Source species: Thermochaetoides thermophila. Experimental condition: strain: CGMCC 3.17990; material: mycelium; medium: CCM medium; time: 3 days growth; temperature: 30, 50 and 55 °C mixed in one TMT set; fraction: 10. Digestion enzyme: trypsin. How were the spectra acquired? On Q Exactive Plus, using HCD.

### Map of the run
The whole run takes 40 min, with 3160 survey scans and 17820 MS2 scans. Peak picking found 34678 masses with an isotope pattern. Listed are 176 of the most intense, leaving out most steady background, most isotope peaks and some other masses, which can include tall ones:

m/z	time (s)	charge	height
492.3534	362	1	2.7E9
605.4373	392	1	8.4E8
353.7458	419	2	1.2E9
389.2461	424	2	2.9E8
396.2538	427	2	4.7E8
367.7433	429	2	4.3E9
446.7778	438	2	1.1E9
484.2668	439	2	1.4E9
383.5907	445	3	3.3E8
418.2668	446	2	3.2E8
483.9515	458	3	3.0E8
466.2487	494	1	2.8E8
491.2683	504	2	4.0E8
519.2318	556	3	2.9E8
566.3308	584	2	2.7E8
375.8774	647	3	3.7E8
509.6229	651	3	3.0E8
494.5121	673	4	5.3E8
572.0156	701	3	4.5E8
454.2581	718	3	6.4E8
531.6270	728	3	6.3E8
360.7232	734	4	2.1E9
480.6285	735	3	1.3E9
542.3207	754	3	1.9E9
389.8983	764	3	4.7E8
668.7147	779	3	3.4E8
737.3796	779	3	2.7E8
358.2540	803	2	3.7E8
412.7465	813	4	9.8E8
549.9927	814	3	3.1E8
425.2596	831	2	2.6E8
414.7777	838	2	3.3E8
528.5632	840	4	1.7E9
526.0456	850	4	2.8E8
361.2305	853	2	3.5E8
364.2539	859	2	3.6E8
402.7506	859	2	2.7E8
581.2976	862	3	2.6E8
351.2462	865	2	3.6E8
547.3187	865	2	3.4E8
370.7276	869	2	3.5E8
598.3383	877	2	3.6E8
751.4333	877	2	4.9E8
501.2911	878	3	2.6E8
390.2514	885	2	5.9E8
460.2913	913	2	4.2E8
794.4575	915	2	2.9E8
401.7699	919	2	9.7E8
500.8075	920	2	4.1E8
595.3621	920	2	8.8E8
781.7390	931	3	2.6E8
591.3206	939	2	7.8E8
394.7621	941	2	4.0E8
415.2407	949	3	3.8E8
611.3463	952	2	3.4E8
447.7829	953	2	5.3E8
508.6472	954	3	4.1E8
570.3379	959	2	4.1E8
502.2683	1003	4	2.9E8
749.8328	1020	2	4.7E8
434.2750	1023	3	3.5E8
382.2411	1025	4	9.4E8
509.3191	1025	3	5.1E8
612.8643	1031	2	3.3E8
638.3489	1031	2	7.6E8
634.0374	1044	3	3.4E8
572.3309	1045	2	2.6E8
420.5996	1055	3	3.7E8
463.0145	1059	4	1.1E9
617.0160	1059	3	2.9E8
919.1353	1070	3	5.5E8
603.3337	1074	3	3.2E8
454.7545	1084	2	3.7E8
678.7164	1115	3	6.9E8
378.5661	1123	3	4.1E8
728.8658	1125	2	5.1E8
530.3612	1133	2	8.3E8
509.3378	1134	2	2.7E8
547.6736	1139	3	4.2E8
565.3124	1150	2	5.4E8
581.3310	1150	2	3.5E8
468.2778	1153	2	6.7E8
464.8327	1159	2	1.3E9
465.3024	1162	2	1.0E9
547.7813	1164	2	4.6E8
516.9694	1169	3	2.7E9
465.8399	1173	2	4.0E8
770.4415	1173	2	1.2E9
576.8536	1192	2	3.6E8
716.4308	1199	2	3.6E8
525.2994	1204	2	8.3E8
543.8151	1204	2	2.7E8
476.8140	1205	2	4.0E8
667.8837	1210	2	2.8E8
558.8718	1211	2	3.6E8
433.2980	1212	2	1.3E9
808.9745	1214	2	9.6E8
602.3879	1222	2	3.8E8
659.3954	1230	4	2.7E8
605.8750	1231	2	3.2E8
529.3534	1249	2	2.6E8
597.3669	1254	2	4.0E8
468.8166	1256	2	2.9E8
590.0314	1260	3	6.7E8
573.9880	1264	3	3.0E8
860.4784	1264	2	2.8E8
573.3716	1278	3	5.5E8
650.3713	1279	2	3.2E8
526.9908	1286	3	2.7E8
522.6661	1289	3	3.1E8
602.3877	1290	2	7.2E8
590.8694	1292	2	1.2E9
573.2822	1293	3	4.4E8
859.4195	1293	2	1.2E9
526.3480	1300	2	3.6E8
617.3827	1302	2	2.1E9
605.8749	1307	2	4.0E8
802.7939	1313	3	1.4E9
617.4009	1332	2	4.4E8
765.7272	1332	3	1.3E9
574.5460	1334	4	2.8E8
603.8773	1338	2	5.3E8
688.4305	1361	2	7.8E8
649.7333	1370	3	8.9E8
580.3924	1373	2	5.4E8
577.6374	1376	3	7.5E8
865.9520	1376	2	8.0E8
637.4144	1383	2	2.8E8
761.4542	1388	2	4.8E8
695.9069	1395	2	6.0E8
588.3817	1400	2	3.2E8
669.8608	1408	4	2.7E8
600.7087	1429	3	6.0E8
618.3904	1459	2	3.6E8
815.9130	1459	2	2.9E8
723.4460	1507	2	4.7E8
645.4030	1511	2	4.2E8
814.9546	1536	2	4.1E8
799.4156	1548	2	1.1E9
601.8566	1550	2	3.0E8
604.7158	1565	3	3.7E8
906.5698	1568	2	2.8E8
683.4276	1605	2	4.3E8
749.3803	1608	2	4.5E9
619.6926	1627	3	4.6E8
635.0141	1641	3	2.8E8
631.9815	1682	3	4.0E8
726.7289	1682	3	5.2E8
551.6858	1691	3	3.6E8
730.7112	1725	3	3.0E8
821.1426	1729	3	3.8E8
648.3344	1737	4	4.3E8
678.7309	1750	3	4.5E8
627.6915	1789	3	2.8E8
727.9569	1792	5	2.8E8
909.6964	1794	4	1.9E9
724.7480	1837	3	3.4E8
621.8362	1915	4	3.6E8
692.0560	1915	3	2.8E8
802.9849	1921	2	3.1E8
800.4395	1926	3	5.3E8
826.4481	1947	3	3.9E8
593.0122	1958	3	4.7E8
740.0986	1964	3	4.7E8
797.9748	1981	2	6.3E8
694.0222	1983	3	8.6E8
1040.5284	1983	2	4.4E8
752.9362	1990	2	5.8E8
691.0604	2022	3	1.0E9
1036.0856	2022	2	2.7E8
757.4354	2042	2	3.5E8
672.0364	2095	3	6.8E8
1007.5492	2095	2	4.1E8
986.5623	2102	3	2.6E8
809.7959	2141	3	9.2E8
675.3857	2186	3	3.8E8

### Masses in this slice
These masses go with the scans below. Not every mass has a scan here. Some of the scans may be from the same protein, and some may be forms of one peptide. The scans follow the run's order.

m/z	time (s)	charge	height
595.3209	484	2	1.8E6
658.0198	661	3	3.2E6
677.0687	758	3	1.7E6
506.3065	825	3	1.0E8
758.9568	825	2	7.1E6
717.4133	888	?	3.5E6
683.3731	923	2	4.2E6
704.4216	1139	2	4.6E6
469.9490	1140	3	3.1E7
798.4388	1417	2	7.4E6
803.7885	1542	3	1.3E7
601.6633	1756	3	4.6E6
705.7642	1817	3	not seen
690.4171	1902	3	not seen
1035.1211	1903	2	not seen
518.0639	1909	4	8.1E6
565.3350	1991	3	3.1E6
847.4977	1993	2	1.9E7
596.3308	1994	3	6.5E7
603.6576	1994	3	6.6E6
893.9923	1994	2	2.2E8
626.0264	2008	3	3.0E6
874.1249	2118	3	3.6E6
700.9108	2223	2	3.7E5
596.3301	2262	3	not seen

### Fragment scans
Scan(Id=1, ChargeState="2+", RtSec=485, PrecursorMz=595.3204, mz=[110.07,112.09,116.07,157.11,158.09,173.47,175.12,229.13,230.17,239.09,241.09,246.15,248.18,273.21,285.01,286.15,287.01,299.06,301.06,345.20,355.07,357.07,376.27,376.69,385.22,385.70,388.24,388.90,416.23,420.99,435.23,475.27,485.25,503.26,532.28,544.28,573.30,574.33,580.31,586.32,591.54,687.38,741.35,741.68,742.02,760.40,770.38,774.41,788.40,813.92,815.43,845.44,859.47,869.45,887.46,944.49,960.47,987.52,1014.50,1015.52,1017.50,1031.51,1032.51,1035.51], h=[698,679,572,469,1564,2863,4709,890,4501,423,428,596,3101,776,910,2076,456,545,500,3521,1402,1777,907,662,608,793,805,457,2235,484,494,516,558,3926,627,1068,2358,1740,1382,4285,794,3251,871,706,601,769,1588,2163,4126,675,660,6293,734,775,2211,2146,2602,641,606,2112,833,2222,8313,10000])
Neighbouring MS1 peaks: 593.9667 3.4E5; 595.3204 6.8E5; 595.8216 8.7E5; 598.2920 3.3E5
Peaks accounted for: 175.12 -> y1 +R | 246.15 -> y2 +A | 687.38 -> y7 | 774.41 -> y8 +S | 845.44 -> y9 +A | 345.20 -> b1 +[+229.1629]-D | 416.23 -> b2 +A | 503.26 -> b3 +S | 788.40 -> b6 +PST | 887.46 -> b7 +V | 944.49 -> b8 +G | 1015.52 -> b9 +A | 157.11 -> y1-H2O | 158.09 -> y1-NH3 | 229.13 -> y2-NH3 | 286.15 -> y3-NH3 | 385.22 -> y4-NH3 | 485.25 -> b3-H2O | 770.38 -> b6-H2O | 869.45 -> b7-H2O | 388.24 -> a2 | 475.27 -> a3 | 760.40 -> a6 | 859.47 -> a7 | 987.52 -> a9 | 586.32 -> precursor-H2O++ | 112.09 -> Imm-R-NH3 | 230.17 -> cleaved tag
Sequence: [+229.1629]-DASPSTVGAR (99%)

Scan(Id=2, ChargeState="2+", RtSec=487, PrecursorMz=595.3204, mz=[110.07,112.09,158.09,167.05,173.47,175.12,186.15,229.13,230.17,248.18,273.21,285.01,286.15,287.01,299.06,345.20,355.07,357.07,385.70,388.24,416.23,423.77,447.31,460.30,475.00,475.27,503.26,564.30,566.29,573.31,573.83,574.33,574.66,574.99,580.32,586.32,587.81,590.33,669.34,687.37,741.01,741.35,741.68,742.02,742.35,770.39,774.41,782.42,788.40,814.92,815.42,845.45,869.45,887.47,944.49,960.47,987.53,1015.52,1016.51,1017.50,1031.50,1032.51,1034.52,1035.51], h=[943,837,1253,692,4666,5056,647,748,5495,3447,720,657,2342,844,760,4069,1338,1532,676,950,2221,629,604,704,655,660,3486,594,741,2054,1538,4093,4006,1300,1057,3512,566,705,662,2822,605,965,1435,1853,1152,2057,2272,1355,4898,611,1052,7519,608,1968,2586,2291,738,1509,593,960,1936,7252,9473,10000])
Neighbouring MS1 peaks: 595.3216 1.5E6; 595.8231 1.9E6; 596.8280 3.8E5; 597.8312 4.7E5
Same precursor as scan 1 and at about the same time. Recurring here: that scan's b6, b7, b8, b9, y1, y7, y8 and y9.
Peaks accounted for: 175.12 -> y1 +R | 590.33 -> y6 | 687.37 -> y7 +P | 774.41 -> y8 +S | 845.45 -> y9 +A | 345.20 -> b1 +[+229.1629]-D | 416.23 -> b2 +A | 503.26 -> b3 +S | 788.40 -> b6 +PST | 887.47 -> b7 +V | 944.49 -> b8 +G | 1015.52 -> b9 +A | 158.09 -> y1-NH3 | 229.13 -> y2-NH3 | 286.15 -> y3-NH3 | 669.34 -> b5-H2O | 770.39 -> b6-H2O | 869.45 -> b7-H2O | 388.24 -> a2 | 475.27 -> a3 | 987.53 -> a9 | 586.32 -> precursor-H2O++ | 112.09 -> Imm-R-NH3 | 230.17 -> cleaved tag
Sequence: [+229.1629]-DASPSTVGAR (99%)

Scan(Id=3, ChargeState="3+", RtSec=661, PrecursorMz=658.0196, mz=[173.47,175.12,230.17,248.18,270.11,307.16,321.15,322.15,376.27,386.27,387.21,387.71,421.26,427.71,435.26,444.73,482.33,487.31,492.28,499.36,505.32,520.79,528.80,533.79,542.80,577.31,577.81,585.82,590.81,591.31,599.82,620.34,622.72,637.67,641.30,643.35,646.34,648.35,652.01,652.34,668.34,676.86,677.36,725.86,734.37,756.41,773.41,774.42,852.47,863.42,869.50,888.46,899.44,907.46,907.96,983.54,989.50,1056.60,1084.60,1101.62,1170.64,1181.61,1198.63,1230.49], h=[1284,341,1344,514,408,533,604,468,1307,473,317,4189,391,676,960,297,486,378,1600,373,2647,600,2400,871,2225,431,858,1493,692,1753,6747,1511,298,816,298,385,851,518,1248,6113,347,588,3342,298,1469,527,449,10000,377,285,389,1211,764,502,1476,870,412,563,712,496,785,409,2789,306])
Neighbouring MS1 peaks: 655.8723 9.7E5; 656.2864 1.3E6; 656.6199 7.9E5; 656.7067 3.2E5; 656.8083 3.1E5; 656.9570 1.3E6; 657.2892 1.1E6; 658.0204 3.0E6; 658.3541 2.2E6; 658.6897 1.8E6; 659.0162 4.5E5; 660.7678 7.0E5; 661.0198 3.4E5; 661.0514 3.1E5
Peaks accounted for: 376.27 -> y1 +K[+229.1629] | 505.32 -> y2 +E | 620.34 -> y3 +D | 677.36 -> y4 +G | 774.42 -> y5 +P | 387.71 -> y5++ | 888.46 -> y6 +N | 444.73 -> y6++ | 989.50 -> y7 +T | 386.27 -> b1 +[+229.1629]-R | 499.36 -> b2 +I | 869.50 -> b6 | 435.26 -> b6++ | 983.54 -> b7 +N | 492.28 -> b7++ | 1084.60 -> b8 +T | 542.80 -> b8++ | 1198.63 -> b9 +N | 599.82 -> b9++ | 648.35 -> b10++ +P | 676.86 -> b11++ +G | 734.37 -> b12++ +D | 487.31 -> y2-H2O | 756.41 -> y5-H2O | 482.33 -> b2-NH3 | 852.47 -> b6-NH3 | 533.79 -> b8-H2O++ | 1181.61 -> b9-NH3 | 590.81 -> b9-H2O++ | 591.31 -> b9-NH3++ | 668.34 -> b11-NH3++ | 725.86 -> b12-NH3++ | 1056.60 -> a8 | 1170.64 -> a9 | 652.01 -> precursor-H2O+++ | 652.34 -> precursor-NH3+++ | 270.11 -> internal-PGD | 230.17 -> cleaved tag
Sequence: [+229.1629]-RIPGSENTNPGDEK[+229.1629] (99%)

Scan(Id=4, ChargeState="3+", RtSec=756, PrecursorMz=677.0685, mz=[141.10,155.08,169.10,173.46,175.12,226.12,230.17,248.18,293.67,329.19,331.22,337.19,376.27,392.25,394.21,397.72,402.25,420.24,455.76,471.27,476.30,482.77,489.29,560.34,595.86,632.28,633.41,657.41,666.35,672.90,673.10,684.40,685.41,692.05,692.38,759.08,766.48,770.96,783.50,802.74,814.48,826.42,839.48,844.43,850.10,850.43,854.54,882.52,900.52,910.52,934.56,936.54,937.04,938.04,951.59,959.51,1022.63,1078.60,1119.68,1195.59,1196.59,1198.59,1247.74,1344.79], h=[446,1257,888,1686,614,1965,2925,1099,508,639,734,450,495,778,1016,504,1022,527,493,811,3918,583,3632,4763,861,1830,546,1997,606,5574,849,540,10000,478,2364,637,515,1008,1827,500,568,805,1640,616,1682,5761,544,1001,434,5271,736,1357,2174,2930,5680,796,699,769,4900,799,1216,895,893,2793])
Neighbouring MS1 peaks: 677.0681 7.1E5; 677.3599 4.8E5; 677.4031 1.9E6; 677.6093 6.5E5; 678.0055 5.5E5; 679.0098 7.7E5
Peaks accounted for: 175.12 -> y1 +R | 329.19 -> y3 +PG | 783.50 -> y5 +PK[+229.1629] | 392.25 -> y5++ | 854.54 -> y6 +A | 951.59 -> y7 +P | 476.30 -> y7++ | 1022.63 -> y8 +A | 1119.68 -> y9 +P | 560.34 -> y9++ | 595.86 -> y10++ +A | 1247.74 -> y11 +G | 1344.79 -> y12 +P | 672.90 -> y12++ | 770.96 -> y14++ +PV | 814.48 -> y15++ +S | 331.22 -> b1 +[+229.1629]-T | 402.25 -> b2 +A | 489.29 -> b3 +S | 685.41 -> b5 +PV | 839.48 -> b7 +PG | 910.52 -> b8 +A | 1078.60 -> b10 +PA | 766.48 -> y5-NH3 | 934.56 -> y7-NH3 | 471.27 -> b3-H2O | 657.41 -> a5 | 882.52 -> a8 | 141.10 -> internal-AP-CO | 155.08 -> internal-PG | 169.10 -> internal-AP | 226.12 -> internal-PGA | 337.19 -> internal-APAP | 394.21 -> internal-PGAPA | 230.17 -> cleaved tag
Sequence: [+229.1629]-TASPVPGAPAPAPK[+229.1629]PGR (99%)

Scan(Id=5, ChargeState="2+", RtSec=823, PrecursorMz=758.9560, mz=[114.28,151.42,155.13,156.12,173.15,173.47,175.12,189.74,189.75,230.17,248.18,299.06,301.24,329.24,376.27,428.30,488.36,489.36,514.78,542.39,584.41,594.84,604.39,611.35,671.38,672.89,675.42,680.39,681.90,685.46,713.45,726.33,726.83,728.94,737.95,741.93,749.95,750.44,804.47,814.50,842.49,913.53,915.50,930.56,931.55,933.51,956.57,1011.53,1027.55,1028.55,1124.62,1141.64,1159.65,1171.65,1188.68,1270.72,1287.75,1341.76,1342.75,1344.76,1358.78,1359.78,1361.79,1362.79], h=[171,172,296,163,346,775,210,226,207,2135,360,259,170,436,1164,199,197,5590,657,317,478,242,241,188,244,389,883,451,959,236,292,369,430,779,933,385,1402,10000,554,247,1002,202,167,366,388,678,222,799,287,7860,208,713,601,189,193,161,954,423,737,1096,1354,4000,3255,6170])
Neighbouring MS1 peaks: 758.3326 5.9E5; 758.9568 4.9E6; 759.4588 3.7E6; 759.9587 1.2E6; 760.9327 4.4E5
Peaks accounted for: 376.27 -> y1 +K[+229.1629] | 489.36 -> y2 +L | 604.39 -> y3 +D | 675.42 -> y4 +A | 804.47 -> y5 +E | 933.51 -> y6 +E | 1188.68 -> y8 +VR | 594.84 -> y8++ | 329.24 -> b1 +[+229.1629]-V | 428.30 -> b2 +V | 584.41 -> b3 +R | 713.45 -> b4 +E | 842.49 -> b5 +E | 913.53 -> b6 +A | 1028.55 -> b7 +D | 514.78 -> b7++ | 1141.64 -> b8 +L | 915.50 -> y6-H2O | 1171.65 -> y8-NH3 | 1011.53 -> b7-NH3 | 1124.62 -> b8-NH3 | 301.24 -> a1 | 685.46 -> a4 | 814.50 -> a5 | 749.95 -> precursor-H2O++ | 750.44 -> precursor-NH3++ | 230.17 -> cleaved tag
Sequence: [+229.1629]-VVREEADLK[+229.1629] (99%)

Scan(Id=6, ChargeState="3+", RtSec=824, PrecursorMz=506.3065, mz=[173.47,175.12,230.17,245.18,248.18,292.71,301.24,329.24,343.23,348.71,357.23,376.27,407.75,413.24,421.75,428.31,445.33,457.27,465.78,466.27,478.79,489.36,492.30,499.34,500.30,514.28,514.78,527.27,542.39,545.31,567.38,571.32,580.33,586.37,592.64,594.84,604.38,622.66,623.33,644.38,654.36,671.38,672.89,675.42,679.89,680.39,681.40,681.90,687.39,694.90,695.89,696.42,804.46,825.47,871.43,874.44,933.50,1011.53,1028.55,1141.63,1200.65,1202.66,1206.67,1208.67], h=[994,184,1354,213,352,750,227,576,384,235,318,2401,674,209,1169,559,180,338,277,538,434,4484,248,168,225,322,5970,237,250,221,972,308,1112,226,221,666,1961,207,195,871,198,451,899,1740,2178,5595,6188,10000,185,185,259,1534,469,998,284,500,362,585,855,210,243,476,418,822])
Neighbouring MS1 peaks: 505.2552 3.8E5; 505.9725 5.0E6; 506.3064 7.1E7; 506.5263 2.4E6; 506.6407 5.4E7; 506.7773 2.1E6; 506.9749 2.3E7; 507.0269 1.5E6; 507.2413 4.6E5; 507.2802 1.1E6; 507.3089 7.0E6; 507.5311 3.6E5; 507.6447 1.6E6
The same neutral mass as scan 5, in a different charge state and at about the same time. Shared peaks include scan 5's b8, y1, y2, y3, y4, y5, y6 and y8++.
Peaks accounted for: 376.27 -> y1 +K[+229.1629] | 489.36 -> y2 +L | 245.18 -> y2++ | 604.38 -> y3 +D | 675.42 -> y4 +A | 804.46 -> y5 +E | 933.50 -> y6 +E | 545.31 -> y7++ +R | 594.84 -> y8++ +V | 329.24 -> b1 +[+229.1629]-V | 428.31 -> b2 +V | 292.71 -> b3++ +R | 357.23 -> b4++ +E | 421.75 -> b5++ +E | 457.27 -> b6++ +A | 1028.55 -> b7 +D | 514.78 -> b7++ | 1141.63 -> b8 +L | 571.32 -> b8++ | 586.37 -> y3-H2O | 567.38 -> b3-NH3 | 696.42 -> b4-NH3 | 348.71 -> b4-NH3++ | 825.47 -> b5-NH3 | 413.24 -> b5-NH3++ | 1011.53 -> b7-NH3 | 301.24 -> a1 | 500.30 -> precursor-H2O+++ | 230.17 -> cleaved tag
Sequence: [+229.1629]-VVREEADLK[+229.1629] (99%)

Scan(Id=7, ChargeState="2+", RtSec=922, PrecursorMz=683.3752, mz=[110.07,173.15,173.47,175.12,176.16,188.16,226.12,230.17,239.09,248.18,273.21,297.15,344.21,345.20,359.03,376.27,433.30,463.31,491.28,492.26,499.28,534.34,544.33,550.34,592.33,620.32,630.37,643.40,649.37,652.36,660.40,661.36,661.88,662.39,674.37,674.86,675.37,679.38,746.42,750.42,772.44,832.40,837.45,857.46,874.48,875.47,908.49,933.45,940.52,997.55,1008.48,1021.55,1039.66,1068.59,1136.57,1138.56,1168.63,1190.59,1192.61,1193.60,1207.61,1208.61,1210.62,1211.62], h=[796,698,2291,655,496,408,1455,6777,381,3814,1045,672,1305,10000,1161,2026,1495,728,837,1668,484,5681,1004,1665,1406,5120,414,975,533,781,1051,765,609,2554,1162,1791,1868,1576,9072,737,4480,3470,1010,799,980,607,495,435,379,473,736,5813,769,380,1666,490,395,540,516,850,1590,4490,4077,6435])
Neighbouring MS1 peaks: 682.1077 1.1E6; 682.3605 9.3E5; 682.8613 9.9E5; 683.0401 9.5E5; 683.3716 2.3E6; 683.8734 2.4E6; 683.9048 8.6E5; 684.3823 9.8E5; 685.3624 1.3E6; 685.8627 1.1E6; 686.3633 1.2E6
Peaks accounted for: 376.27 -> y1 +K[+229.1629] | 433.30 -> y2 +G | 534.34 -> y3 +T | 649.37 -> y4 +D | 746.42 -> y5 +P | 874.48 -> y6 +Q | 1021.55 -> y7 +F | 345.20 -> b1 +[+229.1629]-N[+0.9840] | 492.26 -> b2 +F | 620.32 -> b3 +Q | 832.40 -> b5 +PD | 933.45 -> b6 +T | 857.46 -> y6-NH3 | 592.33 -> a3 | 674.37 -> precursor-H2O++ | 674.86 -> precursor-NH3++ | 226.12 -> internal-QP | 230.17 -> cleaved tag | 675.37 -> precursor-NH3++ iso1
Sequence: [+229.1629]-N[+0.9840]FQPDTGK[+229.1629] (99%)

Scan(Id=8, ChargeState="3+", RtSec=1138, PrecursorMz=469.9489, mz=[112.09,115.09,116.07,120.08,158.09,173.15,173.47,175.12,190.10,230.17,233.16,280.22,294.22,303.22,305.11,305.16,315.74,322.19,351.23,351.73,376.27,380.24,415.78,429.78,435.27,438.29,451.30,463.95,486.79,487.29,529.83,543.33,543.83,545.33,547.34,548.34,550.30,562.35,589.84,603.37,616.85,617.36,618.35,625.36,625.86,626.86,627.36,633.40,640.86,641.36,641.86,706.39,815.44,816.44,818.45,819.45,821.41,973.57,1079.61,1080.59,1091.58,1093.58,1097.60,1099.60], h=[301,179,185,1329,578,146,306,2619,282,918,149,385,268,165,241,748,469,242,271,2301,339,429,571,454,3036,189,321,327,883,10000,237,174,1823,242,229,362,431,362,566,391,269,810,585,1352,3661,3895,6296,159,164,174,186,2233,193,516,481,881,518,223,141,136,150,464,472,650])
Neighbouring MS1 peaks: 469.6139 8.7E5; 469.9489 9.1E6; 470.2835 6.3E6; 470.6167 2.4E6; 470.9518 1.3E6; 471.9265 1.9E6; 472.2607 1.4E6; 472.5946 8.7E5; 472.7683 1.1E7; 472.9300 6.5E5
Peaks accounted for: 175.12 -> y1 +R | 322.19 -> y2 +F | 435.27 -> y3 +I | 550.30 -> y4 +D | 706.39 -> y6 +GV | 821.41 -> y7 +N[+0.9840] | 294.22 -> b1++ +[+229.1629]-K[+229.1629] | 351.73 -> b2++ +N[+0.9840] | 380.24 -> b3++ +G | 429.78 -> b4++ +V | 973.57 -> b5 +D | 487.29 -> b5++ | 543.83 -> b6++ +I | 617.36 -> b7++ +F | 158.09 -> y1-NH3 | 305.16 -> y2-NH3 | 463.95 -> precursor-H2O+++ | 112.09 -> Imm-R-NH3 | 120.08 -> Imm-F | 230.17 -> cleaved tag
Sequence: [+229.1629]-K[+229.1629]N[+0.9840]GVDIFR (99%)

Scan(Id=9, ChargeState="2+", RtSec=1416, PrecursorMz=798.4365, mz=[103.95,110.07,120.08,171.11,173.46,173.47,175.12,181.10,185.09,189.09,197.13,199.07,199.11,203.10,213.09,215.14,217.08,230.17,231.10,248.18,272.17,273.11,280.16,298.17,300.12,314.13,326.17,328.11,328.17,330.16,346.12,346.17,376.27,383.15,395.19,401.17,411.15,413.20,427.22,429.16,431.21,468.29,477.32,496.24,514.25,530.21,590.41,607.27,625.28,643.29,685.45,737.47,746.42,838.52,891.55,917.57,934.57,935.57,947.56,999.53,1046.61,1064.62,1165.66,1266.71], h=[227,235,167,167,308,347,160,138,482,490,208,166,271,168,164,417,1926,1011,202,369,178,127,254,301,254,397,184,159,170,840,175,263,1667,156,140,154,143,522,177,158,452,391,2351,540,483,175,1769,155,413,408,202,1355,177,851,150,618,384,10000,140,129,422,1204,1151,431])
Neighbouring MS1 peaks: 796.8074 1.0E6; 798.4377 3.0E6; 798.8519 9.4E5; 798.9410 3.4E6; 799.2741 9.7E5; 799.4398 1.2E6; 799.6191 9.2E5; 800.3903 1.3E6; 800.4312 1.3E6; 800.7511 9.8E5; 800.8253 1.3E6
Peaks accounted for: 376.27 -> y1 +K[+229.1629] | 477.32 -> y2 +T | 590.41 -> y3 +L | 737.47 -> y4 +F | 838.52 -> y5 +T | 935.57 -> y6 +P | 468.29 -> y6++ | 1064.62 -> y7 +E | 1165.66 -> y8 +T | 1266.71 -> y9 +T | 217.08 -> b2 +SE | 330.16 -> b3 +L | 431.21 -> b4 +T | 917.57 -> y6-H2O | 1046.61 -> y7-H2O | 199.07 -> b2-H2O | 413.20 -> b4-H2O | 514.25 -> b5-H2O | 643.29 -> b6-H2O | 189.09 -> a2 | 171.11 -> internal-PT-CO | 181.10 -> internal-PT-H2O | 185.09 -> internal-TT-H2O | 197.13 -> internal-LT-H2O | 199.11 -> internal-PT | 203.10 -> internal-TT | 213.09 -> internal-TE-H2O | 215.14 -> internal-LT | 231.10 -> internal-TE | 328.17 -> internal-PTF-H2O | 346.17 -> internal-PTF | 120.08 -> Imm-F | 230.17 -> cleaved tag
Sequence: SELTTEPTFLTK[+229.1629] (99%)

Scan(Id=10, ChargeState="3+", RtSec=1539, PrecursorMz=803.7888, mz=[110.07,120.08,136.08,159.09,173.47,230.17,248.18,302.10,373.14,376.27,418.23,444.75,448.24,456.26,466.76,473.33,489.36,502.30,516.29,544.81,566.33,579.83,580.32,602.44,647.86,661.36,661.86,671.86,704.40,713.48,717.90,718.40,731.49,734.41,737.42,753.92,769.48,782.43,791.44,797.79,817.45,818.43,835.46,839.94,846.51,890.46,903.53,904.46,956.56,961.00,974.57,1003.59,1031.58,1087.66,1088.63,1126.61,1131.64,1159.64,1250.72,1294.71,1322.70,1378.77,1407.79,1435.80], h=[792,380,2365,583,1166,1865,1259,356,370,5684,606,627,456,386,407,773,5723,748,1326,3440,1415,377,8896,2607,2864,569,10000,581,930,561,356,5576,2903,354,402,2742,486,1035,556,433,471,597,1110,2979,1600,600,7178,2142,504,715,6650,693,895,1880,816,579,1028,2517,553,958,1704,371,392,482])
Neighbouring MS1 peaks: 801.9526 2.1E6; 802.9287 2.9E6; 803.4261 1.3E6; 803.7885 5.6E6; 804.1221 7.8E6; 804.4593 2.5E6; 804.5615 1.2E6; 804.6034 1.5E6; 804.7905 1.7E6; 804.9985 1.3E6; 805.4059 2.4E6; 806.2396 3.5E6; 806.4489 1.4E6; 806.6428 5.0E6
Peaks accounted for: 376.27 -> y1 +K[+229.1629] | 489.36 -> y2 +I | 602.44 -> y3 +I | 731.49 -> y4 +E | 846.51 -> y5 +D | 903.53 -> y6 +G | 974.57 -> y7 +A | 1087.66 -> y8 +L | 1250.72 -> y9 +Y | 1378.77 -> y11 +GA | 734.41 -> b4 | 835.46 -> b5 +T | 418.23 -> b5++ | 466.76 -> b6++ +P | 1031.58 -> b7 +V | 516.29 -> b7++ | 544.81 -> b8++ +G | 1159.64 -> b9 +A | 580.32 -> b9++ | 1322.70 -> b10 +Y | 661.86 -> b10++ | 1435.80 -> b11 +L | 718.40 -> b11++ | 753.92 -> b12++ +A | 782.43 -> b13++ +G | 839.94 -> b14++ +D | 904.46 -> b15++ +E | 961.00 -> b16++ +I | 713.48 -> y4-H2O | 956.56 -> y7-H2O | 817.45 -> b5-H2O | 818.43 -> b5-NH3 | 1003.59 -> a7 | 1131.64 -> a9 | 1294.71 -> a10 | 1407.79 -> a11 | 797.79 -> precursor-H2O+++ | 302.10 -> internal-GDE | 373.14 -> internal-AGDE | 136.08 -> Imm-Y | 230.17 -> cleaved tag
Sequence: [+229.1629]-RGQYTPVGAYLAGDEIIK[+229.1629] (99%)

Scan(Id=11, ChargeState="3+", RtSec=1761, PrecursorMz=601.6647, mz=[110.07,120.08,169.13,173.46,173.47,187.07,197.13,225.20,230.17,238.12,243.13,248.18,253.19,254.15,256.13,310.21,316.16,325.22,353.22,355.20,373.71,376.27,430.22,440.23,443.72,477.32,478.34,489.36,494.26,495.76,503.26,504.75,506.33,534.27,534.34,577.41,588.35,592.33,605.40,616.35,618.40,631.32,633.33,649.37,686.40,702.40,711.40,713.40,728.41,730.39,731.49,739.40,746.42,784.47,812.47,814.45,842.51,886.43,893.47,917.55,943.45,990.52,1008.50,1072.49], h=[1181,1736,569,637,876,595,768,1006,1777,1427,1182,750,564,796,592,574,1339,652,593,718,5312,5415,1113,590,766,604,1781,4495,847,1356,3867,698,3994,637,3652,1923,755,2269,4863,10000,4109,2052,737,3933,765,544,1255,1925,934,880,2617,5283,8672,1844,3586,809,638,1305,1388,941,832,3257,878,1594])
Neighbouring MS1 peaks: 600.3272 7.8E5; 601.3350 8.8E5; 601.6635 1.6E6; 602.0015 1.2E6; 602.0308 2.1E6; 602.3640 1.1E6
Peaks accounted for: 376.27 -> y1 +K[+229.1629] | 489.36 -> y2 +L | 618.40 -> y3 +E | 731.49 -> y4 +L | 917.55 -> y6 +GE | 592.33 -> b4 | 739.40 -> b5 +F | 886.43 -> b6 +M[+15.9949] | 943.45 -> b7 +G | 1072.49 -> b8 +E | 842.51 -> y5-H2O | 1008.50 -> b8-CH4SO | 711.40 -> a5 | 120.08 -> Imm-F | 230.17 -> cleaved tag
Sequence: [+229.1629]-FGTGFM[+15.9949]GELELK[+229.1629] (99%)

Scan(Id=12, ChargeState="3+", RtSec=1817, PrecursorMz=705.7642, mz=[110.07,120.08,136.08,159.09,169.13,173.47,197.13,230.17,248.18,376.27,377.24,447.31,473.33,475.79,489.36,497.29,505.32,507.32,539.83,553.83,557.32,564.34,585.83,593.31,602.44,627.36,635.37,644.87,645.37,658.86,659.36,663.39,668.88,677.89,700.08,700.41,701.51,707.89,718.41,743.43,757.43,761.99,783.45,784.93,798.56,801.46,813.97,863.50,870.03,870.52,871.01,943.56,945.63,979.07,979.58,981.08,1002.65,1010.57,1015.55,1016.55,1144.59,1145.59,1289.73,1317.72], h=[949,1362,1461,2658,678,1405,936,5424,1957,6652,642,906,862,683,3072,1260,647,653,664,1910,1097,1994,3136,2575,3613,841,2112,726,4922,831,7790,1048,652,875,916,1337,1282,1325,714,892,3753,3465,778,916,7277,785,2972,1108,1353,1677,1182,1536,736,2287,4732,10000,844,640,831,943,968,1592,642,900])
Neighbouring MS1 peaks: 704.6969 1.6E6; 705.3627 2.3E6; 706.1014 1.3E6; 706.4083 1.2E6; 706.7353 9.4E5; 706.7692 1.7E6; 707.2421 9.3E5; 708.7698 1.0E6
Peaks accounted for: 376.27 -> y1 +K[+229.1629] | 489.36 -> y2 +I | 602.44 -> y3 +I | 701.51 -> y4 +V | 798.56 -> y5 +P | 945.63 -> y6 +F | 1002.65 -> y7 +G | 761.99 -> y9++ +K[+229.1629]Y | 870.03 -> y11++ +TD | 377.24 -> b1 +[+229.1629]-F | 593.31 -> b3 +TD | 475.79 -> b4++ +K[+229.1629] | 557.32 -> b5++ +Y | 585.83 -> b6++ +G | 1317.72 -> b7 +F | 659.36 -> b7++ | 707.89 -> b8++ +P | 757.43 -> b9++ +V | 813.97 -> b10++ +I | 1289.73 -> a7 | 169.13 -> internal-PV-CO | 197.13 -> internal-PV | 120.08 -> Imm-F | 136.08 -> Imm-Y | 230.17 -> cleaved tag
Sequence: [+229.1629]-FTDK[+229.1629]YGFPVIIK[+229.1629] (99%)

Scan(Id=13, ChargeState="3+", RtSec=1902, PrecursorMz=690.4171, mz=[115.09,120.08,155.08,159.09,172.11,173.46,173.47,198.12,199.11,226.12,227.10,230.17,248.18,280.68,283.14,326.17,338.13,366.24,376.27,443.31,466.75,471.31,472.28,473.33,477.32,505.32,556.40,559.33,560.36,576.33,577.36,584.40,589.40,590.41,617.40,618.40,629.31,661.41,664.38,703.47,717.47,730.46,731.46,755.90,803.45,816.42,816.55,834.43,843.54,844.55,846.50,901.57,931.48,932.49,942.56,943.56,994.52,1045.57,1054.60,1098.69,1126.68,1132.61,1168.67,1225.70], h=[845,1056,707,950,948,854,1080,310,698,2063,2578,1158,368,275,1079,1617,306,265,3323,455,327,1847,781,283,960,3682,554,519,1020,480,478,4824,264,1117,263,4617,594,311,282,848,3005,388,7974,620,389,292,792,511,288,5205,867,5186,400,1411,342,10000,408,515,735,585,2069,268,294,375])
Peaks accounted for: 376.27 -> y1 +K[+229.1629] | 505.32 -> y2 +E | 618.40 -> y3 +I | 717.47 -> y4 +V | 943.56 -> y6 +PE | 472.28 -> y6++ | 1168.67 -> y8 +PQ | 1225.70 -> y9 +G | 471.31 -> b3 +[+229.1629]-AGL | 584.40 -> b4 +I | 731.46 -> b5 +F | 844.55 -> b6 +I | 901.57 -> b7 +G | 1126.68 -> b9 +PQ | 1054.60 -> y7-NH3 | 576.33 -> y8-NH3++ | 443.31 -> a3 | 556.40 -> a4 | 703.47 -> a5 | 816.55 -> a6 | 1098.69 -> a9 | 155.08 -> internal-GP | 198.12 -> internal-PQ-CO | 199.11 -> internal-PE-CO | 226.12 -> internal-PQ | 227.10 -> internal-PE | 283.14 -> internal-GPQ | 326.17 -> internal-PEV | 120.08 -> Imm-F | 230.17 -> cleaved tag
Sequence: [+229.1629]-AGLIFIGPQPEVIEK[+229.1629] (99%)

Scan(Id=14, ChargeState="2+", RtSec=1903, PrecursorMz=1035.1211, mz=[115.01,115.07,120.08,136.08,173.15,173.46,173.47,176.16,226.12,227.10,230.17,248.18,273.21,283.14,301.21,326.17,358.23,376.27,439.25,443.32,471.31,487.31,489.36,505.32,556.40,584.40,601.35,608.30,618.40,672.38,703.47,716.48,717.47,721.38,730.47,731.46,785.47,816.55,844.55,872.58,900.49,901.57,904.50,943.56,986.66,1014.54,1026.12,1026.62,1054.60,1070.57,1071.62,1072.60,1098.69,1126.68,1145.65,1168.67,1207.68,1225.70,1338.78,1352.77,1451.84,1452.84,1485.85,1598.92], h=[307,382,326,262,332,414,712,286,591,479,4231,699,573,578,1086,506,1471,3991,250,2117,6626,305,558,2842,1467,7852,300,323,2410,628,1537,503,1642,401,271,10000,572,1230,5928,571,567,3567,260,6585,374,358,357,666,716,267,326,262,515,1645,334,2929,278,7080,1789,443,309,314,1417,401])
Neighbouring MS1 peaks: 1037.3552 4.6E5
Same neutral mass as scan 13, in a different charge state and at about the same time. Shared peaks include scan 13's b9, y1, y2, y3, y4, y6, y8 and y9.
Peaks accounted for: 376.27 -> y1 +K[+229.1629] | 505.32 -> y2 +E | 618.40 -> y3 +I | 717.47 -> y4 +V | 943.56 -> y6 +PE | 1071.62 -> y7 +Q | 1168.67 -> y8 +P | 1225.70 -> y9 +G | 1338.78 -> y10 +I | 1485.85 -> y11 +F | 1598.92 -> y12 +I | 301.21 -> b1 +[+229.1629]-A | 358.23 -> b2 +G | 471.31 -> b3 +L | 584.40 -> b4 +I | 731.46 -> b5 +F | 844.55 -> b6 +I | 901.57 -> b7 +G | 1126.68 -> b9 +PQ | 1352.77 -> b11 +PE | 1451.84 -> b12 +V | 487.31 -> y2-H2O | 1054.60 -> y7-NH3 | 1207.68 -> y9-H2O | 273.21 -> a1 | 443.32 -> a3 | 556.40 -> a4 | 703.47 -> a5 | 816.55 -> a6 | 1098.69 -> a9 | 1026.12 -> precursor-H2O++ | 1026.62 -> precursor-NH3++ | 226.12 -> internal-PQ | 227.10 -> internal-PE | 283.14 -> internal-GPQ | 326.17 -> internal-PEV | 439.25 -> internal-PEVI | 120.08 -> Imm-F | 230.17 -> cleaved tag | 1452.84 -> b12 iso1
Sequence: [+229.1629]-AGLIFIGPQPEVIEK[+229.1629] (99%)

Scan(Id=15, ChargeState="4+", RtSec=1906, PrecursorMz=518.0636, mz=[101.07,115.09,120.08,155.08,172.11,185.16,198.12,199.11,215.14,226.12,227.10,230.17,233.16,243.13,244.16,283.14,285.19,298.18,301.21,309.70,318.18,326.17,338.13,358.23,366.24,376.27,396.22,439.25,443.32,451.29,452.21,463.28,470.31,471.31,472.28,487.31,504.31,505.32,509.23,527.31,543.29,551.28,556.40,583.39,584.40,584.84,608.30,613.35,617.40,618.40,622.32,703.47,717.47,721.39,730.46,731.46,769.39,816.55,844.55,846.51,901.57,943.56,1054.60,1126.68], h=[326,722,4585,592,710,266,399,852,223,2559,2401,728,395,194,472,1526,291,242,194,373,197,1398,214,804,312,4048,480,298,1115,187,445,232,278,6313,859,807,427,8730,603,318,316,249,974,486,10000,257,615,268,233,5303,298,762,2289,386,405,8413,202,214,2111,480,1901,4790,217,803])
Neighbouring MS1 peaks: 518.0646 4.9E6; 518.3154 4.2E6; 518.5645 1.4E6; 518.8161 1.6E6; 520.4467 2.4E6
The same neutral mass as scan 14, in a different charge state and at about the same time. Recurring here: that scan's b6, b7, b9, y1, y2, y3, y4 and y6.
Peaks accounted for: 376.27 -> y1 +K[+229.1629] | 505.32 -> y2 +E | 618.40 -> y3 +I | 309.70 -> y3++ | 717.47 -> y4 +V | 846.51 -> y5 +E | 943.56 -> y6 +P | 472.28 -> y6++ | 584.84 -> y8++ +PQ | 613.35 -> y9++ +G | 301.21 -> b1 +[+229.1629]-A | 358.23 -> b2 +G | 471.31 -> b3 +L | 584.40 -> b4 +I | 731.46 -> b5 +F | 844.55 -> b6 +I | 901.57 -> b7 +G | 1126.68 -> b9 +PQ | 487.31 -> y2-H2O | 244.16 -> y2-H2O++ | 463.28 -> y6-H2O++ | 1054.60 -> y7-NH3 | 527.31 -> y7-H2O++ | 443.32 -> a3 | 556.40 -> a4 | 703.47 -> a5 | 816.55 -> a6 | 155.08 -> internal-GP | 198.12 -> internal-PQ-CO | 199.11 -> internal-PE-CO | 215.14 -> internal-IE-CO | 226.12 -> internal-PQ | 227.10 -> internal-PE | 243.13 -> internal-IE | 283.14 -> internal-GPQ | 318.18 -> internal-FIG | 326.17 -> internal-PEV | 396.22 -> internal-IGPQ | 439.25 -> internal-PEVI | 452.21 -> internal-PQPE | 551.28 -> internal-PQPEV | 101.07 -> Imm-Q | 120.08 -> Imm-F | 230.17 -> cleaved tag
Sequence: [+229.1629]-AGLIFIGPQPEVIEK[+229.1629] (99%)

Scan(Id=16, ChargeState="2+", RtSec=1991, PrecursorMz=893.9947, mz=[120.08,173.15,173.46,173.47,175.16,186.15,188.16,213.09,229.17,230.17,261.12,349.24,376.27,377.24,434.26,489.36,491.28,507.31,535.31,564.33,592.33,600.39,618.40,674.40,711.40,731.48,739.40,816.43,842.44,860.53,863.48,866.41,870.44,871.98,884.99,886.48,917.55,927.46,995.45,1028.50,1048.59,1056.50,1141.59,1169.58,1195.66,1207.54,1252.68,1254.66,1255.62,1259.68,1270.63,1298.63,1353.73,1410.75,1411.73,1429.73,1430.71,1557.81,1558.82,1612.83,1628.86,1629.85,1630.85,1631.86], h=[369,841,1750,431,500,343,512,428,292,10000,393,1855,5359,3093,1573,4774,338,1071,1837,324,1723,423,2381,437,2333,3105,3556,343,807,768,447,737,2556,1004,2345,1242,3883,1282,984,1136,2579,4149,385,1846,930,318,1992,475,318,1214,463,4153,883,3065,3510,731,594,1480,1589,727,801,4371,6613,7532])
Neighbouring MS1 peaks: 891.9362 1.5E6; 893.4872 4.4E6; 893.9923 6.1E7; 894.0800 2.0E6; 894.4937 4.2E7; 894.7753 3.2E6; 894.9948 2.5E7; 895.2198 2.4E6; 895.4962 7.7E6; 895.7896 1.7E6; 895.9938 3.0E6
Relative to scan 11, the neutral mass is about 16.00 Da lighter. The peaks in common include that scan's b4, b5, y1, y2, y3, y4 and y6. Moved by the same mass: that scan's b6 to 870.44, b7 to 927.46, b8 to 1056.50.
Peaks accounted for: 376.27 -> y1 +K[+229.1629] | 489.36 -> y2 +L | 618.40 -> y3 +E | 731.48 -> y4 +L | 860.53 -> y5 +E | 917.55 -> y6 +G | 1048.59 -> y7 +M | 1195.66 -> y8 +F | 1252.68 -> y9 +G | 1353.73 -> y10 +T | 1410.75 -> y11 +G | 377.24 -> b1 +[+229.1629]-F | 434.26 -> b2 +G | 535.31 -> b3 +T | 592.33 -> b4 +G | 739.40 -> b5 +F | 870.44 -> b6 +M | 927.46 -> b7 +G | 1056.50 -> b8 +E | 1169.58 -> b9 +L | 1298.63 -> b10 +E | 600.39 -> y3-H2O | 349.24 -> a1 | 507.31 -> a3 | 564.33 -> a4 | 711.40 -> a5 | 842.44 -> a6 | 1028.50 -> a8 | 1141.59 -> a9 | 1270.63 -> a10 | 884.99 -> precursor-H2O++ | 120.08 -> Imm-F | 230.17 -> cleaved tag
Sequence: [+229.1629]-FGTGFMGELELK[+229.1629] (99%)

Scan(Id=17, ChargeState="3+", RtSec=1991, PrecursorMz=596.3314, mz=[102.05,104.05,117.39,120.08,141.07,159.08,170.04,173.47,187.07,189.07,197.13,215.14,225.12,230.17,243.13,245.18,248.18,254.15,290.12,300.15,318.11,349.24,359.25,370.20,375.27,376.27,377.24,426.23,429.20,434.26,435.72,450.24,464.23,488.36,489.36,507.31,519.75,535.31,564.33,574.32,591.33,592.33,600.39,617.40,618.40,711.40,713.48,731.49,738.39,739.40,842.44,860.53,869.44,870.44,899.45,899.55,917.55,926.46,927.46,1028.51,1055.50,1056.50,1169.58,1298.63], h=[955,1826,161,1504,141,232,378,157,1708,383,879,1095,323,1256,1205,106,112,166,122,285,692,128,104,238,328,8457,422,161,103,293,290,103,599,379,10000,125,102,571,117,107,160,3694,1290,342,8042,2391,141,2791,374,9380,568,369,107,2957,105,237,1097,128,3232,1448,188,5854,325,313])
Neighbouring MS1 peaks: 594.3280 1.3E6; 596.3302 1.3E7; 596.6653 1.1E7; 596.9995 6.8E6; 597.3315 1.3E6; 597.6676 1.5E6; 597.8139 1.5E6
Same neutral mass as scan 16, at another charge and at about the same time. The peaks in common include that scan's b9, b10, y1, y2, y3, y4, y5 and y6.
Peaks accounted for: 376.27 -> y1 +K[+229.1629] | 489.36 -> y2 +L | 245.18 -> y2++ | 618.40 -> y3 +E | 731.49 -> y4 +L | 860.53 -> y5 +E | 917.55 -> y6 +G | 377.24 -> b1 +[+229.1629]-F | 434.26 -> b2 +G | 535.31 -> b3 +T | 592.33 -> b4 +G | 739.40 -> b5 +F | 870.44 -> b6 +M | 927.46 -> b7 +G | 1056.50 -> b8 +E | 1169.58 -> b9 +L | 1298.63 -> b10 +E | 359.25 -> y1-NH3 | 600.39 -> y3-H2O | 713.48 -> y4-H2O | 899.55 -> y6-H2O | 574.32 -> b4-H2O | 349.24 -> a1 | 507.31 -> a3 | 564.33 -> a4 | 711.40 -> a5 | 842.44 -> a6 | 1028.51 -> a8 | 141.07 -> internal-GT-H2O | 159.08 -> internal-GT | 187.07 -> internal-GE | 189.07 -> internal-MG | 215.14 -> internal-EL-CO | 225.12 -> internal-EL-H2O | 243.13 -> internal-EL | 300.15 -> internal-GEL | 318.11 -> internal-MGE | 429.20 -> internal-GELE | 102.05 -> Imm-E | 104.05 -> Imm-M | 120.08 -> Imm-F | 230.17 -> cleaved tag
Sequence: [+229.1629]-FGTGFMGELELK[+229.1629] (99%)

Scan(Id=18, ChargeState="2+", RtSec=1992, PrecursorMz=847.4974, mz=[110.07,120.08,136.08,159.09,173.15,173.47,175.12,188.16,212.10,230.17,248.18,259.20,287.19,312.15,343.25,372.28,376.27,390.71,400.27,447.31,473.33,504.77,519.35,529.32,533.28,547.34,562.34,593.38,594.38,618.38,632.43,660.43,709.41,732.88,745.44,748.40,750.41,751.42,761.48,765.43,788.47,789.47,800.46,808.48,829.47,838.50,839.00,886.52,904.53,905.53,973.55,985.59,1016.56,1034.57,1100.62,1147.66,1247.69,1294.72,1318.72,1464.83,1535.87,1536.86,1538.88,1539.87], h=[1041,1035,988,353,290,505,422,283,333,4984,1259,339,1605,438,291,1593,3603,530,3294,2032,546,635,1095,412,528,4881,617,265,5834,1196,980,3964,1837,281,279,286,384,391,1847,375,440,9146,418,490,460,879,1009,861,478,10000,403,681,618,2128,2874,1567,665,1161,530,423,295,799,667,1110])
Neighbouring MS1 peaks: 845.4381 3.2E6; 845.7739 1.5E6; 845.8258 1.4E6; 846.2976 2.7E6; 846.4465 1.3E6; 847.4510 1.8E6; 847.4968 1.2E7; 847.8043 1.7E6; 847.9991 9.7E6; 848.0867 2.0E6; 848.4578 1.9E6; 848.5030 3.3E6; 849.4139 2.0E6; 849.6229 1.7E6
Peaks accounted for: 376.27 -> y1 +K[+229.1629] | 447.31 -> y2 +A | 594.38 -> y3 +F | 709.41 -> y4 +D | 808.48 -> y5 +V | 905.53 -> y6 +P | 1034.57 -> y7 +E | 1147.66 -> y8 +L | 1294.72 -> y9 +F | 287.19 -> b1 +[+229.1629]-G | 400.27 -> b2 +L | 547.34 -> b3 +F | 660.43 -> b4 +L | 789.47 -> b5 +E | 886.52 -> b6 +P | 985.59 -> b7 +V | 1100.62 -> b8 +D | 1247.69 -> b9 +F | 1318.72 -> b10 +A | 1016.56 -> y7-H2O | 259.20 -> a1 | 372.28 -> a2 | 519.35 -> a3 | 632.43 -> a4 | 761.48 -> a5 | 838.50 -> precursor-H2O++ | 312.15 -> internal-PVD | 120.08 -> Imm-F | 230.17 -> cleaved tag | 839.00 -> precursor-H2O++ iso1
Sequence: [+229.1629]-GLFLEPVDFAK[+229.1629] (99%)

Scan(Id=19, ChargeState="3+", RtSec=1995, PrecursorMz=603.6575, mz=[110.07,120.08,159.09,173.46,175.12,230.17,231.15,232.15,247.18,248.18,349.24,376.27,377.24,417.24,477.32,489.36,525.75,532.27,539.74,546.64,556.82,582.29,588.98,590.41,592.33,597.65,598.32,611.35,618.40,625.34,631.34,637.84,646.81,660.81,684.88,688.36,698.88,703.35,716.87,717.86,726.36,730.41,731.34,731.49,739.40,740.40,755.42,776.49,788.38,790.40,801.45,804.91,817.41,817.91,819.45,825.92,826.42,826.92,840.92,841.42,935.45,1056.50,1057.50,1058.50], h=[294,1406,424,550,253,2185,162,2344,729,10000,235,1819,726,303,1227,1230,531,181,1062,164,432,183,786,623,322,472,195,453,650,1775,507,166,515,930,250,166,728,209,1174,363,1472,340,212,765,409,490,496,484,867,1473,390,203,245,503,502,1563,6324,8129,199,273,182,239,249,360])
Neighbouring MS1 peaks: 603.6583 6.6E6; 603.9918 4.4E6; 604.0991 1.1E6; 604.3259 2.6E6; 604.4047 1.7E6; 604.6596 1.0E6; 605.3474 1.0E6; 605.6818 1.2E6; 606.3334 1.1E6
Compared with scan 16, this peptide measures about 21.98 Da heavier. The peaks in common include scan 16's b1, b4, b5, y1, y2, y3 and y4.
Peaks accounted for: 376.27 -> y1 +K[+229.1629] | 489.36 -> y2 +L | 618.40 -> y3 +E | 731.49 -> y4 +L | 637.84 -> y9++ | 688.36 -> y10++ +T | 716.87 -> y11++ +G | 377.24 -> b1 +[+229.1629]-F | 592.33 -> b4 +GTG | 739.40 -> b5 +F | 349.24 -> a1 | 597.65 -> precursor-H2O+++ | 120.08 -> Imm-F | 230.17 -> cleaved tag
Sequence: [+229.1629]-FGTGFMGELELK[+229.1629] with a sodium ion in place of a proton (+21.982 Da); the site is not settled (75%)

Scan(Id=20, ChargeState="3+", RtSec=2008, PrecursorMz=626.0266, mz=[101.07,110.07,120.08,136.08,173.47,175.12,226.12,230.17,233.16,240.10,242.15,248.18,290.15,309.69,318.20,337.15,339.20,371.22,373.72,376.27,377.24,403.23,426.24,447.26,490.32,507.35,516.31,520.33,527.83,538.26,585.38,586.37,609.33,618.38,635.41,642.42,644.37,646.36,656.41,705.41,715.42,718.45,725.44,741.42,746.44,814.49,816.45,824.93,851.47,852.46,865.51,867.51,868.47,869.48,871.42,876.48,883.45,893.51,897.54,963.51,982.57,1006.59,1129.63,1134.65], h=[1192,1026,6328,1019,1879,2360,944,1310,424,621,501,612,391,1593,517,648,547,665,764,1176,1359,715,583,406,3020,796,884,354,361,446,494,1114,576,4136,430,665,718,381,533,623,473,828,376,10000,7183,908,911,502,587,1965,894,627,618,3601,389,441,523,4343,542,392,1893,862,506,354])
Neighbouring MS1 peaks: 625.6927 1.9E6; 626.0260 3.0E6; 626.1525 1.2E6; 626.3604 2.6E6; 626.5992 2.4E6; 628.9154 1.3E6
Peaks accounted for: 175.12 -> y1 +R | 290.15 -> y2 +D | 403.23 -> y3 +L | 516.31 -> y4 +L | 644.37 -> y5 +Q | 741.42 -> y6 +P | 371.22 -> y6++ | 869.48 -> y7 +Q | 982.57 -> y8 +I | 1129.63 -> y9 +F | 377.24 -> b1 +[+229.1629]-F | 490.32 -> b2 +I | 618.38 -> b3 +Q | 746.44 -> b4 +Q | 893.51 -> b5 +F | 1006.59 -> b6 +I | 1134.65 -> b7 +Q | 851.47 -> y7-H2O | 852.46 -> y7-NH3 | 426.24 -> y7-H2O++ | 876.48 -> b5-NH3 | 718.45 -> a4 | 865.51 -> a5 | 226.12 -> internal-QP | 242.15 -> internal-IQ | 339.20 -> internal-IQP | 101.07 -> Imm-Q | 120.08 -> Imm-F | 230.17 -> cleaved tag
Sequence: [+229.1629]-FIQQFIQPQLLDR as its M+1 isotope (99%)

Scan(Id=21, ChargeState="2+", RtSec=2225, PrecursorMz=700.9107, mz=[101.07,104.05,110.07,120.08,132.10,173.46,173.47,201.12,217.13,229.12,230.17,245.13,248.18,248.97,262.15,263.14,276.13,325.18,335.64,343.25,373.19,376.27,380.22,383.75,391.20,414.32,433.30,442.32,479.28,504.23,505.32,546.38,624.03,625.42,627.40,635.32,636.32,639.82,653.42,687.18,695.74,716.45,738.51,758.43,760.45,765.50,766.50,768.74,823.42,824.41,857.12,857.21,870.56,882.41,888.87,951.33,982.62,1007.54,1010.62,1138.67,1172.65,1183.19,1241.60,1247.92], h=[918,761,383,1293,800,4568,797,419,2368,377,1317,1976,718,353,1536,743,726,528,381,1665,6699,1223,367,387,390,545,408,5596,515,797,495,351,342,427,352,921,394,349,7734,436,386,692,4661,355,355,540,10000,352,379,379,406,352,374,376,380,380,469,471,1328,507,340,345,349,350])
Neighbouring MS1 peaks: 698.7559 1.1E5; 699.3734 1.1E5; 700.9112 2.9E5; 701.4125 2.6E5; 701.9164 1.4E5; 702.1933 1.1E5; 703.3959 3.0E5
Peaks accounted for: 132.10 -> y1 +L | 263.14 -> y2 +M | 391.20 -> y3 +Q | 635.32 -> y5 +PF | 343.25 -> b1 +[+229.1629]-L | 442.32 -> b2 +V | 653.42 -> b4 +PN | 766.50 -> b5 +I | 1010.62 -> b7 +PF | 1138.67 -> b8 +Q | 414.32 -> a2 | 625.42 -> a4 | 738.51 -> a5 | 982.62 -> a7 | 217.13 -> internal-PF-CO | 245.13 -> internal-PF | 276.13 -> internal-FQ | 325.18 -> internal-PNI | 373.19 -> internal-PFQ | 504.23 -> internal-PFQM | 101.07 -> Imm-Q | 104.05 -> Imm-M | 120.08 -> Imm-F | 230.17 -> cleaved tag
Sequence: [+229.1629]-LVPNIPFQML (99%)

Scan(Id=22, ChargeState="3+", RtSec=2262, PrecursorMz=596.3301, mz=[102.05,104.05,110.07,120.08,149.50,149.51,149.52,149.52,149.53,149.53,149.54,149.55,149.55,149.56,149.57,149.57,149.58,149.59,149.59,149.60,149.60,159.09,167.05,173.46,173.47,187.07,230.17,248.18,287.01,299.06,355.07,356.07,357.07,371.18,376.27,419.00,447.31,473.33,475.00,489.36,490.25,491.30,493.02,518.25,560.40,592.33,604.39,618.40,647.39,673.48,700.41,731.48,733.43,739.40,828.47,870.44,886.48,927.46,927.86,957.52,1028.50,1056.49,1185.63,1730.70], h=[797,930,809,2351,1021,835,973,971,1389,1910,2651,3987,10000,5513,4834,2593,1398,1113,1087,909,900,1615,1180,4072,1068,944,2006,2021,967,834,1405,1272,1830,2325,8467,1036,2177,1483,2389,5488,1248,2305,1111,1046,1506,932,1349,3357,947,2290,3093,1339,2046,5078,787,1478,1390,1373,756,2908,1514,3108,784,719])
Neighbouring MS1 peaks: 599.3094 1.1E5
Same precursor as scan 17, but 5 min later. Shared peaks include scan 17's b5, b6, b7, b8, y1, y2, y3 and y4.
Peaks accounted for: 376.27 -> y1 +K[+229.1629] | 489.36 -> y2 +L | 618.40 -> y3 +E | 731.48 -> y4 +L | 592.33 -> b4 | 739.40 -> b5 +F | 870.44 -> b6 +M | 927.46 -> b7 +G | 1056.49 -> b8 +E | 1028.50 -> a8 | 102.05 -> Imm-E | 104.05 -> Imm-M | 120.08 -> Imm-F | 230.17 -> cleaved tag
Sequence: [+229.1629]-FGTGFMGELELK[+229.1629] (99%)

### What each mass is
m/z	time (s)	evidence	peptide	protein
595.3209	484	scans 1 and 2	[+229.1629]-DASPSTVGAR	Putative inositol polyphosphate protein (G0SF95)
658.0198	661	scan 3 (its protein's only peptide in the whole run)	[+229.1629]-RIPGSENTNPGDEK[+229.1629]	Uncharacterized protein (G0SFF3) (rests on one peptide)
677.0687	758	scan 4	[+229.1629]-TASPVPGAPAPAPK[+229.1629]PGR	Putative inositol polyphosphate protein (G0SF95)
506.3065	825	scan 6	[+229.1629]-VVREEADLK[+229.1629]	Pyruvate carboxylase (G0SHQ5)
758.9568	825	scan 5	[+229.1629]-VVREEADLK[+229.1629]	Pyruvate carboxylase (G0SHQ5)
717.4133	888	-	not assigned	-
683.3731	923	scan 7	[+229.1629]-N[+0.9840]FQPDTGK[+229.1629]	Pyruvate carboxylase (G0SHQ5)
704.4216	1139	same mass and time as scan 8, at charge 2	[+229.1629]-K[+229.1629]N[+0.9840]GVDIFR	Pyruvate carboxylase (G0SHQ5)
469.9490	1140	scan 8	[+229.1629]-K[+229.1629]N[+0.9840]GVDIFR	Pyruvate carboxylase (G0SHQ5)
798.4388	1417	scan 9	SELTTEPTFLTK[+229.1629]	Trehalase (G0SCB0)
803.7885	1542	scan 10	[+229.1629]-RGQYTPVGAYLAGDEIIK[+229.1629]	Pyruvate carboxylase (G0SHQ5)
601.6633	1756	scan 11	[+229.1629]-FGTGFM[+15.9949]GELELK[+229.1629]	Trehalase (G0SCB0)
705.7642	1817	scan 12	[+229.1629]-FTDK[+229.1629]YGFPVIIK[+229.1629]	Pyruvate carboxylase (G0SHQ5)
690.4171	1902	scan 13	[+229.1629]-AGLIFIGPQPEVIEK[+229.1629]	Pyruvate carboxylase (G0SHQ5)
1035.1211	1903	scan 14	[+229.1629]-AGLIFIGPQPEVIEK[+229.1629]	Pyruvate carboxylase (G0SHQ5)
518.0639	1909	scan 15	[+229.1629]-AGLIFIGPQPEVIEK[+229.1629]	Pyruvate carboxylase (G0SHQ5)
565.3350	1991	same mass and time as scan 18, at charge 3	[+229.1629]-GLFLEPVDFAK[+229.1629]	Pyruvate carboxylase (G0SHQ5)
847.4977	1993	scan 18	[+229.1629]-GLFLEPVDFAK[+229.1629]	Pyruvate carboxylase (G0SHQ5)
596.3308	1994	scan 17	[+229.1629]-FGTGFMGELELK[+229.1629]	Trehalase (G0SCB0)
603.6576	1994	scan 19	[+229.1629]-FGTGFMGELELK[+229.1629] with a sodium ion in place of a proton (+21.982 Da); the site is not settled (uncertain)	Trehalase (G0SCB0), if the peptide is right
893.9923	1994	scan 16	[+229.1629]-FGTGFMGELELK[+229.1629]	Trehalase (G0SCB0)
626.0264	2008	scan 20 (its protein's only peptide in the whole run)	[+229.1629]-FIQQFIQPQLLDR as its M+1 isotope	Uncharacterized protein (G0SFF3) (rests on one peptide)
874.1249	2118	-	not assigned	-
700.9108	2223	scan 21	[+229.1629]-LVPNIPFQML	Pyruvate carboxylase (G0SHQ5)
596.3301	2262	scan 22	[+229.1629]-FGTGFMGELELK[+229.1629]	Trehalase (G0SCB0)

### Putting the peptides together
- Scans 1, 2 and 4: 2 peptides of Putative inositol polyphosphate protein (CTHT_0061260, G0SF95, Chaetomium thermophilum). These scans cover residues 41-57 and 88-97 of its 1330 residues.
- Scans 3 and 20: 2 peptides of Uncharacterized protein (CTHT_0061840, G0SFF3, Chaetomium thermophilum). These scans cover residues 107-119 and 283-296 of its 624 residues.
- Scans 5, 6, 7, 8, 10, 12, 13, 14, 15, 18 and 21: 8 peptides of Pyruvate carboxylase (CTHT_0073000, G0SHQ5, Chaetomium thermophilum). These scans cover residues 90-107, 137-151, 186-197, 209-217, 389-396, 645-654, 680-687 and 988-998 of its 1192 residues.
- Scans 9, 11, 16, 17 and 22: 2 peptides of Trehalase (CTHT_0056580, G0SCB0, Chaetomium thermophilum). These scans cover residues 108-119 and 632-643 of its 709 residues. Scan 19 may belong here too.